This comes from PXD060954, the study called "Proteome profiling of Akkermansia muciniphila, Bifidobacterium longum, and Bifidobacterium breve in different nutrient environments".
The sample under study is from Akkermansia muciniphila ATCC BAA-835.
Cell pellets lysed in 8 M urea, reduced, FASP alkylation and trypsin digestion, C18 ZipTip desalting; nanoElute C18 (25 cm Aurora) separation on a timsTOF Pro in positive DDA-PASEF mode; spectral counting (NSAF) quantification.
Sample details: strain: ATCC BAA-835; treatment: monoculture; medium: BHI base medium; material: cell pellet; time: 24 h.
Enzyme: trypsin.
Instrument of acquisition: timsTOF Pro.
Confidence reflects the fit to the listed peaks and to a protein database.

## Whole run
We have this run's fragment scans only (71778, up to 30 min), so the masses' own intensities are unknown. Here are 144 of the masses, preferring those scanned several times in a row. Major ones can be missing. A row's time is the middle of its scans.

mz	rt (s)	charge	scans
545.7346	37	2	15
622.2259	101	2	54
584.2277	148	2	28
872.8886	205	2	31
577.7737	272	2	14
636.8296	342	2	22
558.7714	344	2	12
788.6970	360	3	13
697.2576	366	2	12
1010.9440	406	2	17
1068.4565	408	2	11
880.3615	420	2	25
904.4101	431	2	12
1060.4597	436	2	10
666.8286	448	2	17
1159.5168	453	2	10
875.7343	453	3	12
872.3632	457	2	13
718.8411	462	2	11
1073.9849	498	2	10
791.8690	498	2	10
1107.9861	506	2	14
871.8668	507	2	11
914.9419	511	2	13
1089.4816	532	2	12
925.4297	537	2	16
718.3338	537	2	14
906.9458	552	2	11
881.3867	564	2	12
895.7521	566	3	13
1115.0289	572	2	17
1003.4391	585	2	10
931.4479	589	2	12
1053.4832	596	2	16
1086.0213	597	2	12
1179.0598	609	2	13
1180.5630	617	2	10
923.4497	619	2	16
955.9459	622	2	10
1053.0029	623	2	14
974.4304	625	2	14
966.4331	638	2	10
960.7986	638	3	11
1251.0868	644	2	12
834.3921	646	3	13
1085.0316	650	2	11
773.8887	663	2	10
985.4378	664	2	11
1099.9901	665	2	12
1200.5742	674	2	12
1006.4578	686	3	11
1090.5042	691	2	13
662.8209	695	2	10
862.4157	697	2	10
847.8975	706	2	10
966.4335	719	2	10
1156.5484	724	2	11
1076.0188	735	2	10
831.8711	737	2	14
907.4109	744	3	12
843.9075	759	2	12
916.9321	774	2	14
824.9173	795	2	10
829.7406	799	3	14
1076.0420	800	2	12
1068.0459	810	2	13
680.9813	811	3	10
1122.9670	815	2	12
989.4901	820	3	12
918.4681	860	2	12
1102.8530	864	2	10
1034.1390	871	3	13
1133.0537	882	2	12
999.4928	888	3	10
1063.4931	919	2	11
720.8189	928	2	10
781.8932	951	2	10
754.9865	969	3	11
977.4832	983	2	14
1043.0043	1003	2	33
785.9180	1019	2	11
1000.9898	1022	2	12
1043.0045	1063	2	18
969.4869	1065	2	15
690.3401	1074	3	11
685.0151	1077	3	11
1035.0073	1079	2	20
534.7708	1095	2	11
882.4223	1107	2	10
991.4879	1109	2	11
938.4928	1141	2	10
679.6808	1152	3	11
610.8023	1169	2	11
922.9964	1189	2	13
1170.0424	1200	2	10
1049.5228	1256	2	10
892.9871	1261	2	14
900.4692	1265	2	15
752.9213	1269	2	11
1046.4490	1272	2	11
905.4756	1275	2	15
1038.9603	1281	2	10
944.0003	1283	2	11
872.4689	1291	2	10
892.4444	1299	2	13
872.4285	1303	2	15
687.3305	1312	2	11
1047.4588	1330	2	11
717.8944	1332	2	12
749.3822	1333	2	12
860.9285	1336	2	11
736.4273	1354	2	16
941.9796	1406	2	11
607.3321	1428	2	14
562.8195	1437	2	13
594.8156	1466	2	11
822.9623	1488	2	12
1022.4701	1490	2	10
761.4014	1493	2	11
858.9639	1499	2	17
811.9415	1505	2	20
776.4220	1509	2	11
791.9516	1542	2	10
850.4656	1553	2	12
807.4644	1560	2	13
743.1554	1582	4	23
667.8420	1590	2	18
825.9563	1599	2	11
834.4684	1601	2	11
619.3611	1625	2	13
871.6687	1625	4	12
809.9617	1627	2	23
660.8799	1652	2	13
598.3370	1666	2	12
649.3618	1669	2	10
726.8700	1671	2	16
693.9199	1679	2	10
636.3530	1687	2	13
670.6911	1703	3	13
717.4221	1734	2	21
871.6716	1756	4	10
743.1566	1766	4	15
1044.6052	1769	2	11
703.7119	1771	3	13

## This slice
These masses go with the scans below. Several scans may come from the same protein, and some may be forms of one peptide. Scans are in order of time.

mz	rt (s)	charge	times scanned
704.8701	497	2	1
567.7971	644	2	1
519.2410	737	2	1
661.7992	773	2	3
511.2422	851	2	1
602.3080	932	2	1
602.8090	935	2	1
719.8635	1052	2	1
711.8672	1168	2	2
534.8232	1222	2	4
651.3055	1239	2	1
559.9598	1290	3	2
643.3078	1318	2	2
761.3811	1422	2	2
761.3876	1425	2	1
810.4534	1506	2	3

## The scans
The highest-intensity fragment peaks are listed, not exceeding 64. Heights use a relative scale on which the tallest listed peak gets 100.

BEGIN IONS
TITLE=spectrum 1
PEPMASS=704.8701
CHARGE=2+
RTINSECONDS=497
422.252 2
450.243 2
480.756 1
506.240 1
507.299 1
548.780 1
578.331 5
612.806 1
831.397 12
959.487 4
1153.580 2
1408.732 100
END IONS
Peptide call: ALAGHKPVEAMER (confidence 0.99)
From: Transcription termination factor Rho (rho, B2UQ10)
Peaks accounted for: [(450.243, "b5"), (506.240, "y4"), (548.780, "y9^2"), (578.331, "b6"), (612.806, "y11^2"), (831.397, "y7"), (959.487, "y8"), (1153.580, "y10"), (1408.732, "precursor")]

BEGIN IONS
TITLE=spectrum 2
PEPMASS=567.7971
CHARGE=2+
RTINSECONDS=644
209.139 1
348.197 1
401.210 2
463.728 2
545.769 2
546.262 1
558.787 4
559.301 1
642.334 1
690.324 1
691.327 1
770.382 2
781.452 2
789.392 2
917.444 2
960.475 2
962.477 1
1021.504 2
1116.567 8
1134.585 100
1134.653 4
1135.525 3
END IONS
Peptide call: ISFETRPER (confidence 0.90)
From: Transcription termination factor Rho (rho, B2UQ10)
Peaks accounted for: [(348.197, "b3"), (401.210, "y3"), (558.787, "precursor-H2O^2"), (770.382, "y6-NH3"), (917.444, "y7-NH3"), (960.475, "b8"), (1021.504, "y8"), (1134.585, "precursor")]

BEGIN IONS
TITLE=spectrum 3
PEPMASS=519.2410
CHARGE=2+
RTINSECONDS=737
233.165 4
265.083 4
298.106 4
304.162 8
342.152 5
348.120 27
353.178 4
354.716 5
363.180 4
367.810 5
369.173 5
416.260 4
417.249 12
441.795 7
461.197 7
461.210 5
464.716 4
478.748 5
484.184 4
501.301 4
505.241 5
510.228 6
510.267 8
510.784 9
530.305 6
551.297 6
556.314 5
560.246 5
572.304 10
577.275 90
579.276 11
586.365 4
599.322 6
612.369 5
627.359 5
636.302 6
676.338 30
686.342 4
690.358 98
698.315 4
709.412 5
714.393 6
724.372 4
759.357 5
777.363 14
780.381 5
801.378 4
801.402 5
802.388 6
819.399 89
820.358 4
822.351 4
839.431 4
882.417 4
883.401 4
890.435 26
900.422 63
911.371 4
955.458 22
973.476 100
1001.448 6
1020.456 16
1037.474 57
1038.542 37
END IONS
Peptide call: M(+15.99)AELC(+57.02)IER (confidence 0.99)
From: Transcription termination factor Rho (rho, B2UQ10)
Peaks accounted for: [(304.162, "y2"), (348.120, "b3"), (417.249, "y3"), (461.210, "b4"), (510.228, "precursor-H2O^2"), (560.246, "y4-NH3"), (577.275, "y4"), (690.358, "y5"), (801.402, "y6-H2O"), (802.388, "y6-NH3"), (819.399, "y6"), (890.435, "y7"), (1037.474, "precursor")]

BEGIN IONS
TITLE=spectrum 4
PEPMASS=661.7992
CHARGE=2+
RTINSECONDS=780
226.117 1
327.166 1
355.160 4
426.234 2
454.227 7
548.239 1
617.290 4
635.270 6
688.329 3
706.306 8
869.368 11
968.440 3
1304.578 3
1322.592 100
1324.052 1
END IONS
Peptide call: PGAEVYASSNDGR (confidence 0.99)
From: Transcription termination factor Rho (rho, B2UQ10)
Peaks accounted for: [(226.117, "b3"), (327.166, "a4"), (355.160, "b4"), (426.234, "a5"), (454.227, "b5"), (548.239, "y5"), (617.290, "b6"), (635.270, "y6"), (688.329, "b7"), (706.306, "y7"), (869.368, "y8"), (968.440, "y9"), (1322.592, "precursor")]

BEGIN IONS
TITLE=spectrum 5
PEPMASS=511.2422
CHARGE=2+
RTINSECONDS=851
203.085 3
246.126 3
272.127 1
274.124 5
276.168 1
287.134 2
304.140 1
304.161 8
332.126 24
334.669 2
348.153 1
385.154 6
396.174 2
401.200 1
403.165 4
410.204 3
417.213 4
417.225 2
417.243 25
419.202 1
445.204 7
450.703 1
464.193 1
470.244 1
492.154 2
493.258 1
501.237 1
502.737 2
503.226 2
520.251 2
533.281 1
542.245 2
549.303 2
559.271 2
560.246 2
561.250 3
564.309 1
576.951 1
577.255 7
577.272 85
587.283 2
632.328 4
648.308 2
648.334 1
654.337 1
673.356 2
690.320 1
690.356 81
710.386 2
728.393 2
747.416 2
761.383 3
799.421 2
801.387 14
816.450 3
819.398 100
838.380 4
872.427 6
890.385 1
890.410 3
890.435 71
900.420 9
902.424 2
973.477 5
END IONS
Compared with scan 3, this peptide measures about 16.00 Da lighter. Shared peaks include scan 3's y2, y3, y4, y5, y6 and y7. Shifted by that mass: scan 3's b3 to 332.126, b4 to 445.204.
Peptide call: MAELC(+57.02)IER (confidence 0.99)
From: Transcription termination factor Rho (rho, B2UQ10)
Peaks accounted for: [(203.085, "b2"), (287.134, "y2-NH3"), (304.161, "y2"), (332.126, "b3"), (385.154, "internal-ELC(+57.02)-H2O"), (401.200, "y6-H2O^2"), (403.165, "internal-ELC(+57.02)"), (410.204, "y6^2"), (417.213, "a4"), (417.243, "y3"), (445.204, "b4"), (560.246, "y4-NH3"), (577.272, "y4"), (690.356, "y5"), (801.387, "y6-H2O"), (819.398, "y6"), (872.427, "y7-H2O"), (890.435, "y7")]

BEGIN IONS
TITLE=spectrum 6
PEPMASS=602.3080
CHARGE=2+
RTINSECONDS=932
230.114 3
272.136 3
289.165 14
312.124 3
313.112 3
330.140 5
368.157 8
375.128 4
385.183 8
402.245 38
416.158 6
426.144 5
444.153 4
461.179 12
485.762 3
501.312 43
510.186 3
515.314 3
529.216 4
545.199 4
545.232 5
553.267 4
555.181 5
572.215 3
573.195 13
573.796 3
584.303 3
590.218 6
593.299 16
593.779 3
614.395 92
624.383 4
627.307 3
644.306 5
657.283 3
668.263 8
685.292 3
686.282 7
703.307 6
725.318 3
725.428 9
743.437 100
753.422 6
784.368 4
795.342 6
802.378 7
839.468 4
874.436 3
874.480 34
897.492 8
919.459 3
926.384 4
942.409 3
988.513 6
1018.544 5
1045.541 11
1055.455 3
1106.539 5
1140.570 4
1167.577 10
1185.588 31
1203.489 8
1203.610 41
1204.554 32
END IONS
Peptide call: GTGNMELVLNR (confidence 0.99)
From: Transcription termination factor Rho (rho, B2UQ10)
Peaks accounted for: [(272.136, "y2-NH3"), (289.165, "y2"), (313.112, "b4-NH3"), (330.140, "b4"), (402.245, "y3"), (444.153, "b5-NH3"), (461.179, "b5"), (485.762, "y8-H2O^2"), (501.312, "y4"), (572.215, "b6-H2O"), (573.195, "b6-NH3"), (573.796, "y10^2"), (590.218, "b6"), (593.299, "precursor-H2O^2"), (614.395, "y5"), (685.292, "b7-H2O"), (686.282, "b7-NH3"), (703.307, "b7"), (725.428, "y6-H2O"), (743.437, "y6"), (784.368, "b8-H2O"), (802.378, "b8"), (874.480, "y7"), (988.513, "y8"), (1045.541, "y9"), (1203.610, "precursor")]

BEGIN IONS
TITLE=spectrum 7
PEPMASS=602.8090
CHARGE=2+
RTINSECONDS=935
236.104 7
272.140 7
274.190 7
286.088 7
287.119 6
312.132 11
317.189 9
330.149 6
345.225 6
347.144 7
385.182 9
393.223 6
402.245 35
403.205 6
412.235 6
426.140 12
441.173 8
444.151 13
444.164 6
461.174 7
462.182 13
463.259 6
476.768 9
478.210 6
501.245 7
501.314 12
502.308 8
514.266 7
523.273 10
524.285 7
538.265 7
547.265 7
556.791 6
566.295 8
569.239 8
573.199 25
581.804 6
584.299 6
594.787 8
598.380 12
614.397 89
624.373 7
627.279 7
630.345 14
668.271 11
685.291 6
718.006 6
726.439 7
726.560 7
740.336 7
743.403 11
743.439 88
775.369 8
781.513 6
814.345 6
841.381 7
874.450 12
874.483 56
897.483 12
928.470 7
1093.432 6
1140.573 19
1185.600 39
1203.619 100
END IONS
Peptide call: GTGNMELVLNR picked at isotope +1 (confidence 0.99)
From: Transcription termination factor Rho (rho, B2UQ10)
Peaks accounted for: [(272.140, "y2-NH3"), (312.132, "b4-H2O"), (402.245, "y3"), (444.151, "b5-NH3"), (461.174, "b5"), (501.314, "y4"), (514.266, "y9-H2O^2"), (523.273, "y9^2"), (573.199, "b6-NH3"), (614.397, "y5"), (685.291, "b7-H2O"), (743.439, "y6"), (874.483, "y7"), (1203.619, "precursor")]

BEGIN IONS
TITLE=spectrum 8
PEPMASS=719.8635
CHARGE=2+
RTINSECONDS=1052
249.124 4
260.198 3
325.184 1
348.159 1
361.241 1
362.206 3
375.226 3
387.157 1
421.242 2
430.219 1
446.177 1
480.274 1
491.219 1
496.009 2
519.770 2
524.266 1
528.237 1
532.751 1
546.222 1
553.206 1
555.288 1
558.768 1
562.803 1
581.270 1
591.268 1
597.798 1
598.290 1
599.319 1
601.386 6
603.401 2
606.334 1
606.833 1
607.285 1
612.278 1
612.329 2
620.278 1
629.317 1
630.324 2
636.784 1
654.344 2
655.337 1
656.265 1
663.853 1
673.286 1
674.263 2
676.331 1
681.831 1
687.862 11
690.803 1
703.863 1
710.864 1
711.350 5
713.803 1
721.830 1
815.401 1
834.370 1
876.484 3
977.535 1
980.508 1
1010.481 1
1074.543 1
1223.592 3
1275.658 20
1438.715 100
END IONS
Peptide call: YPSNTQM(+15.99)LLDLK (confidence 0.99)
From: Transcription termination factor Rho (rho, B2UQ10)
Peaks accounted for: [(260.198, "y2"), (348.159, "b3"), (375.226, "y3"), (480.274, "y8-H2O^2"), (546.222, "b5-NH3"), (601.386, "y5"), (629.317, "y11-H2O^2"), (673.286, "b6-H2O"), (710.864, "precursor-H2O^2"), (711.350, "precursor-NH3^2"), (876.484, "y7"), (977.535, "y8"), (1074.543, "y9-NH3"), (1275.658, "y11")]

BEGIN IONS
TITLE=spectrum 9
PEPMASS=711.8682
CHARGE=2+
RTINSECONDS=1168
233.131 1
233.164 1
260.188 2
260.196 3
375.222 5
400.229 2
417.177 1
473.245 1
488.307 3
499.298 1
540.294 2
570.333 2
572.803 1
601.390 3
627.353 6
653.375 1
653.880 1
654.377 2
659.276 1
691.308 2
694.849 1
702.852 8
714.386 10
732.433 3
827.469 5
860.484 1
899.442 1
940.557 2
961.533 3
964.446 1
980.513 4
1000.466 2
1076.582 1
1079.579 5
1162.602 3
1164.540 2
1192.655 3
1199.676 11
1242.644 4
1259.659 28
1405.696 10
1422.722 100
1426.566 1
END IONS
Against scan 8, the neutral mass is about 15.99 Da lighter. Shared peaks include that scan's y2, y3 and y5. Shifted by that mass: that scan's y7 to 860.484, y8 to 961.533, y11 to 1259.659.
Peptide call: YPSNTQMLLDLK (confidence 0.99)
From: Transcription termination factor Rho (rho, B2UQ10)
Peaks accounted for: [(233.131, "a2"), (260.196, "y2"), (375.222, "y3"), (488.307, "y4"), (572.803, "y10-H2O^2"), (601.390, "y5"), (659.276, "internal-PSNTQM"), (691.308, "b6"), (702.852, "precursor-H2O^2"), (732.433, "y6"), (860.484, "y7"), (961.533, "y8"), (1162.602, "y10"), (1242.644, "y11-NH3"), (1259.659, "y11"), (1422.722, "precursor")]

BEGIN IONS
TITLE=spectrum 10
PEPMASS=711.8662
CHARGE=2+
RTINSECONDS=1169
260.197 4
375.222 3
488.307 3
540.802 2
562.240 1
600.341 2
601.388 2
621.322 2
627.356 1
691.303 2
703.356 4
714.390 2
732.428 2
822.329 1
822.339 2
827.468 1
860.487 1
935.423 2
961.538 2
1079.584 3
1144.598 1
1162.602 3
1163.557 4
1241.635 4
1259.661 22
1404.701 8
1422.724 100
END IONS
The same precursor as scan 9 and at about the same time. Shared peaks include that scan's y3, y4, y5, y6, y7, y8, y10 and y11.
Peptide call: YPSNTQMLLDLK (confidence 0.99)
From: Transcription termination factor Rho (rho, B2UQ10)
Peaks accounted for: [(260.197, "y2"), (375.222, "y3"), (488.307, "y4"), (601.388, "y5"), (621.322, "y11-H2O^2"), (691.303, "b6"), (703.356, "precursor-NH3^2"), (732.428, "y6"), (822.339, "b7"), (860.487, "y7"), (935.423, "b8"), (961.538, "y8"), (1144.598, "y10-H2O"), (1162.602, "y10"), (1241.635, "y11-H2O"), (1259.661, "y11"), (1422.724, "precursor")]

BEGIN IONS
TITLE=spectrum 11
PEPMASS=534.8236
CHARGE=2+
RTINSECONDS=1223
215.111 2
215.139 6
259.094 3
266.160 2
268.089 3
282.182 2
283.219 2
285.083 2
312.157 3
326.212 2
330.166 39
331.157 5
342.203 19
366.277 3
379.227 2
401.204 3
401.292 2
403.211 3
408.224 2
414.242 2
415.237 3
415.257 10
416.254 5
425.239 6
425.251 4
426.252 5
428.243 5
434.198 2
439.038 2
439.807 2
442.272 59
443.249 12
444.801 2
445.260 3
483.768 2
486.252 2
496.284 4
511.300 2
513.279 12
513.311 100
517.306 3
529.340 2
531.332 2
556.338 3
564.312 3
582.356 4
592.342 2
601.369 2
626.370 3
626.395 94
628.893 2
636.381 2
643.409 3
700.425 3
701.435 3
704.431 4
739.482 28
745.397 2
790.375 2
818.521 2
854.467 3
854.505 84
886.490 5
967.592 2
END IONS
Peptide call: TLDLIAPIGR (confidence 0.99)
From: Transcription termination factor Rho (rho, B2UQ10)
Peaks accounted for: [(215.111, "y2-NH3"), (215.139, "b2"), (282.182, "internal-IAP"), (312.157, "b3-H2O"), (330.166, "b3"), (342.203, "internal-LDL"), (415.257, "a4"), (425.239, "b4-H2O"), (425.251, "y4-NH3"), (442.272, "y4"), (443.249, "b4"), (496.284, "y5-NH3"), (513.311, "y5"), (556.338, "b5"), (626.395, "y6"), (739.482, "y7"), (854.505, "y8"), (967.592, "y9")]

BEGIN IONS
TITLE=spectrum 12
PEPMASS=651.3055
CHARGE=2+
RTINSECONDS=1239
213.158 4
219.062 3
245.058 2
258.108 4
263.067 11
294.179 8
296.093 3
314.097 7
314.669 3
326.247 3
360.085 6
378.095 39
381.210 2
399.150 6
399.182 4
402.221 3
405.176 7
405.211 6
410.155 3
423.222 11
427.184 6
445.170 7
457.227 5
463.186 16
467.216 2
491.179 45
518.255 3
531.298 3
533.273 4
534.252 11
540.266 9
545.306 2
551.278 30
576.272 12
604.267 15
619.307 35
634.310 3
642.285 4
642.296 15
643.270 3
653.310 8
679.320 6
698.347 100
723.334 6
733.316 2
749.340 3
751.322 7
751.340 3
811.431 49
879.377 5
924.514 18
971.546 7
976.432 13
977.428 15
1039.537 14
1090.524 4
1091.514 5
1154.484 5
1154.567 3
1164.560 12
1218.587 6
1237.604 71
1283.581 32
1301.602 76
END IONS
Peptide call: M(+15.99)DDLIFQEFK (confidence 0.99)
From: Transcription termination factor Rho (rho, B2UQ10)
Peaks accounted for: [(245.058, "b2-H2O"), (258.108, "internal-QE"), (263.067, "b2"), (294.179, "y2"), (314.097, "b3-CH4SO"), (360.085, "b3-H2O"), (378.095, "b3"), (405.176, "internal-FQE"), (405.211, "y3-H2O"), (423.222, "y3"), (457.227, "internal-DDLI"), (463.186, "a4"), (491.179, "b4"), (518.255, "internal-IFQE"), (533.273, "y4-H2O"), (534.252, "y4-NH3"), (540.266, "b5-CH4SO"), (551.278, "y4"), (604.267, "b5"), (619.307, "precursor-CH4SO^2"), (642.296, "precursor-H2O^2"), (698.347, "y5"), (723.334, "a6"), (733.316, "b6-H2O"), (751.322, "b6"), (811.431, "y6"), (879.377, "b7"), (924.514, "y7"), (1039.537, "y8"), (1154.567, "y9"), (1301.602, "precursor")]

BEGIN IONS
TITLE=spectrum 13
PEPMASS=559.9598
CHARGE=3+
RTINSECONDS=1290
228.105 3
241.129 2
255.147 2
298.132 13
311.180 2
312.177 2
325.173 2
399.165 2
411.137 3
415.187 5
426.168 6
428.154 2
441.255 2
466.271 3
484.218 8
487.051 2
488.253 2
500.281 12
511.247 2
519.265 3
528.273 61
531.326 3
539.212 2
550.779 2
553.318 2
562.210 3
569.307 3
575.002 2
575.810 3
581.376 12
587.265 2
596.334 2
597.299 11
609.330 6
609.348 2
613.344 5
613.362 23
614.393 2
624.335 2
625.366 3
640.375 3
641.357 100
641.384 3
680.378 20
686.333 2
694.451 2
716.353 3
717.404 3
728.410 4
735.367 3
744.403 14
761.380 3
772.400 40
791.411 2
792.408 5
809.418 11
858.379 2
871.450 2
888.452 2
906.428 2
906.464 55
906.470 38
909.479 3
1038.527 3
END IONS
Peptide call: REELIMPEAWLYK (confidence 0.99)
From: Transcription termination factor Rho (rho, B2UQ10)
Peaks accounted for: [(312.177, "b5-H2O^2"), (415.187, "b3"), (484.218, "internal-PEAW"), (500.281, "a4"), (511.247, "b4-NH3"), (519.265, "y8^2"), (528.273, "b4"), (575.810, "y9^2"), (597.299, "internal-PEAWL"), (609.348, "y4"), (613.362, "a5"), (624.335, "b5-NH3"), (641.357, "b5"), (680.378, "y5"), (744.403, "a6"), (761.380, "y12^2"), (772.400, "b6"), (791.411, "y6-H2O"), (792.408, "y6-NH3"), (809.418, "y6"), (888.452, "y7-H2O"), (906.470, "y7")]

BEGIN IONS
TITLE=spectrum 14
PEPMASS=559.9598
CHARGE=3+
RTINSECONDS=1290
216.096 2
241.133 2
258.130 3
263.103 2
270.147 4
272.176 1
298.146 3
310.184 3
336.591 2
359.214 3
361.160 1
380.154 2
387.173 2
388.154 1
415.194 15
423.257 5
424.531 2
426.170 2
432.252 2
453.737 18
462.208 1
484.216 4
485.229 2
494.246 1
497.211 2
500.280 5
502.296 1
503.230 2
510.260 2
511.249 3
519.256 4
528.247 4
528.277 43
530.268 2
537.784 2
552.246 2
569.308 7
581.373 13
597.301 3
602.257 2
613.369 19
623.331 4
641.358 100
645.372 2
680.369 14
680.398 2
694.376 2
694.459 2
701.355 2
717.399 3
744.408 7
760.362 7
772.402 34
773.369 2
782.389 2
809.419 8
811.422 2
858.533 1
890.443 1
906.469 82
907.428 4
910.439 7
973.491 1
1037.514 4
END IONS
The same precursor as scan 13 and at about the same time. The peaks in common include scan 13's b3, b4, b5, b6, y5, y6, y7 and y8^2.
Peptide call: REELIMPEAWLYK (confidence 0.99)
From: Transcription termination factor Rho (rho, B2UQ10)
Peaks accounted for: [(415.194, "b3"), (423.257, "y3"), (453.737, "y7^2"), (484.216, "internal-PEAW"), (500.280, "a4"), (510.260, "b4-H2O"), (511.249, "b4-NH3"), (519.256, "y8^2"), (528.277, "b4"), (597.301, "internal-PEAWL"), (613.369, "a5"), (623.331, "y10-H2O^2"), (641.358, "b5"), (680.369, "y5"), (744.408, "a6"), (760.362, "internal-PEAWLY"), (772.402, "b6"), (809.419, "y6"), (906.469, "y7"), (1037.514, "y8")]

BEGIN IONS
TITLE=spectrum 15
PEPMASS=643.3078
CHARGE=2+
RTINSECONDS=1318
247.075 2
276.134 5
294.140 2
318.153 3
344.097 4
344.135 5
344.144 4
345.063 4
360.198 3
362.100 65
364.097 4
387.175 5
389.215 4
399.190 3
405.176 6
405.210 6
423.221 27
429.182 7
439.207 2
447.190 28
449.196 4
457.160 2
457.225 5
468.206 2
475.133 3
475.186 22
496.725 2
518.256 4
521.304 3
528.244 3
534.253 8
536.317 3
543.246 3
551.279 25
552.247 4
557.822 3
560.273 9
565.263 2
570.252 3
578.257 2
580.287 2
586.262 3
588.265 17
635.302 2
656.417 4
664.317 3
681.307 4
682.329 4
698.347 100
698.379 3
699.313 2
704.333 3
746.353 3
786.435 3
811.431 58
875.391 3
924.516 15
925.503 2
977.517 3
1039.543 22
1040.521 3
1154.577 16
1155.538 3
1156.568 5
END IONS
Compared with scan 12, the neutral mass is about 16.00 Da lighter. Shared peaks include that scan's y3, y4, y5, y6, y7, y8 and y9. Moved by the same mass: scan 12's b2 to 247.075, b3 to 362.100, b4 to 475.186, b5 to 588.265.
Peptide call: MDDLIFQEFK (confidence 0.99)
From: Transcription termination factor Rho (rho, B2UQ10)
Peaks accounted for: [(247.075, "b2"), (276.134, "internal-FQ"), (344.144, "internal-DDL"), (362.100, "b3"), (389.215, "internal-IFQ"), (405.176, "internal-FQE"), (405.210, "y3-H2O"), (423.221, "y3"), (447.190, "a4"), (457.225, "internal-DDLI"), (475.186, "b4"), (518.256, "internal-IFQE"), (534.253, "y4-NH3"), (551.279, "y4"), (552.247, "internal-FQEF"), (560.273, "a5"), (570.252, "b5-H2O"), (588.265, "b5"), (698.347, "y5"), (811.431, "y6"), (924.516, "y7"), (1039.543, "y8"), (1154.577, "y9")]

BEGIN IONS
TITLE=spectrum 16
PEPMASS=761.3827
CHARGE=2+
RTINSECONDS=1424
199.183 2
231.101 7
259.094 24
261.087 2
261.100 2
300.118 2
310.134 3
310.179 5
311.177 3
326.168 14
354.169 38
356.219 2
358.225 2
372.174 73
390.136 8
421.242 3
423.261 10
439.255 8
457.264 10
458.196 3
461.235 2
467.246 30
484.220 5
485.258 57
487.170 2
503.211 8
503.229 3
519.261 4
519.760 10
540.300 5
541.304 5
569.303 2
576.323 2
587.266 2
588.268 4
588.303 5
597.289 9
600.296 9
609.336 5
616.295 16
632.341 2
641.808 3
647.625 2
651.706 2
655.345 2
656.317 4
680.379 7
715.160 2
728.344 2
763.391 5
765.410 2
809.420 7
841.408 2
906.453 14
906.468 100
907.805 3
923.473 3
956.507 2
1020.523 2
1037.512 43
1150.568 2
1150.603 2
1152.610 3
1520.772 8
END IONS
Relative to scan 13, the neutral mass is about 156.11 Da lighter. Shared peaks include that scan's y4, y5, y6, y7 and y8^2. Shifted by that mass: scan 13's b4 to 372.174 (b3 here), b5 to 485.258 (b4 here), b6 to 616.295 (b5 here).
Peptide call: EELIMPEAWLYK (confidence 0.99)
From: Transcription termination factor Rho (rho, B2UQ10)
Peaks accounted for: [(231.101, "a2"), (259.094, "b2"), (310.179, "y2"), (354.169, "b3-H2O"), (356.219, "internal-ELI"), (372.174, "b3"), (423.261, "y3"), (457.264, "a4"), (467.246, "b4-H2O"), (484.220, "internal-PEAW"), (485.258, "b4"), (519.261, "y8^2"), (588.303, "a5"), (609.336, "y4"), (616.295, "b5"), (632.341, "y10^2"), (680.379, "y5"), (809.420, "y6"), (906.468, "y7"), (1037.512, "y8"), (1150.603, "y9")]

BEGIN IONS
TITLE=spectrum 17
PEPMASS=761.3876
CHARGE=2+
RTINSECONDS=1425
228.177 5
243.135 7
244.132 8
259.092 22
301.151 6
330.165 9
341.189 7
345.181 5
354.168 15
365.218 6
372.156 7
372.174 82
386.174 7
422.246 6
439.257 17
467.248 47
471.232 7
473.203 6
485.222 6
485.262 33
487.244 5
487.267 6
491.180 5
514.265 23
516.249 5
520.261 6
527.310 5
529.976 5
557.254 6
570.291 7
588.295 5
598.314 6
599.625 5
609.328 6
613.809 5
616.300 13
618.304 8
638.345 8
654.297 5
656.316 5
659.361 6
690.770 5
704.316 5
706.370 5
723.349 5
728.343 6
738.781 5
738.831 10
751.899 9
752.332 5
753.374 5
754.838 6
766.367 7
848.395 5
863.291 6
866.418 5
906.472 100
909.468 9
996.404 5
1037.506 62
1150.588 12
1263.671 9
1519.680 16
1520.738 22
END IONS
Same precursor as scan 16 and at about the same time. The peaks in common include that scan's b2, b3, b4, b5, y4, y7, y8 and y9.
Peptide call: EELIMPEAWLYK (confidence 0.90)
From: Transcription termination factor Rho (rho, B2UQ10)
Peaks accounted for: [(243.135, "internal-EL"), (259.092, "b2"), (354.168, "b3-H2O"), (372.174, "b3"), (467.248, "b4-H2O"), (485.262, "b4"), (609.328, "y4"), (616.300, "b5"), (906.472, "y7"), (1037.506, "y8"), (1150.588, "y9"), (1263.671, "y10")]

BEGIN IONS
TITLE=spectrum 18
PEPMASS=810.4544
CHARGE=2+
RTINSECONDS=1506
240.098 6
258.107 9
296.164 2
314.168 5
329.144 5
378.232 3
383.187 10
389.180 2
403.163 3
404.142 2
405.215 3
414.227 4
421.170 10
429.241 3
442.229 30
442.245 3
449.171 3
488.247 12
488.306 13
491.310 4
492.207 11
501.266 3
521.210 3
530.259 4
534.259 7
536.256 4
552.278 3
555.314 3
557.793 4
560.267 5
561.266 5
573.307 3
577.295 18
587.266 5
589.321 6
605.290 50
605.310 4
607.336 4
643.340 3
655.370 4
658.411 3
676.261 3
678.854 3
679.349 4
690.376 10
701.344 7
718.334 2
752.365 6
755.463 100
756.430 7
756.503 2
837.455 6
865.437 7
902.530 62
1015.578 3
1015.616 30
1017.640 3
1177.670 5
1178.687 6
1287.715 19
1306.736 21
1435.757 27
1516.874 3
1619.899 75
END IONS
Peptide call: IAEQYIFPAVDILK (confidence 0.99)
From: Transcription termination factor Rho (rho, B2UQ10)
Peaks accounted for: [(240.098, "internal-EQ-H2O"), (258.107, "internal-EQ"), (314.168, "b3"), (329.144, "internal-AEQ"), (378.232, "y7^2"), (403.163, "internal-EQY-H2O"), (421.170, "internal-EQY"), (442.229, "b4"), (488.306, "y4"), (492.207, "internal-AEQY"), (552.278, "internal-QYIF"), (577.295, "a5"), (605.290, "b5"), (658.411, "y6"), (701.344, "b6-NH3"), (755.463, "y7"), (865.437, "b7"), (902.530, "y8"), (1015.616, "y9"), (1178.687, "y10"), (1306.736, "y11"), (1619.899, "precursor")]

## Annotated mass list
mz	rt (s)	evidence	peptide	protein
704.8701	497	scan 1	ALAGHKPVEAMER	rho
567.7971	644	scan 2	ISFETRPER	rho
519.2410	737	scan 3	M(+15.99)AELC(+57.02)IER	rho
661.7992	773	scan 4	PGAEVYASSNDGR	rho
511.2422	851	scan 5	MAELC(+57.02)IER	rho
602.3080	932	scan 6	GTGNMELVLNR	rho
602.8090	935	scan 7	GTGNMELVLNR picked at isotope +1	rho
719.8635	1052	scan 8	YPSNTQM(+15.99)LLDLK	rho
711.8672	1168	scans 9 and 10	YPSNTQMLLDLK	rho
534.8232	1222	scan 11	TLDLIAPIGR	rho
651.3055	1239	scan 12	M(+15.99)DDLIFQEFK	rho
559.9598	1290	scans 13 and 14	REELIMPEAWLYK	rho
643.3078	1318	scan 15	MDDLIFQEFK	rho
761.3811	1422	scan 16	EELIMPEAWLYK	rho
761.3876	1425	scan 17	EELIMPEAWLYK	rho
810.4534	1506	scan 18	IAEQYIFPAVDILK	rho

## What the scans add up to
- Scans 1, 2, 3, 4, 5, 6, 7, 8, 9, 10, 11, 12, 13, 14, 15, 16, 17 and 18: 11 peptides of Transcription termination factor Rho (rho, B2UQ10). These scans cover residues 385-393, 398-407, 462-474, 481-488, 566-586, 588-601, 606-618, 625-637 and 645-656 of its 659 residues.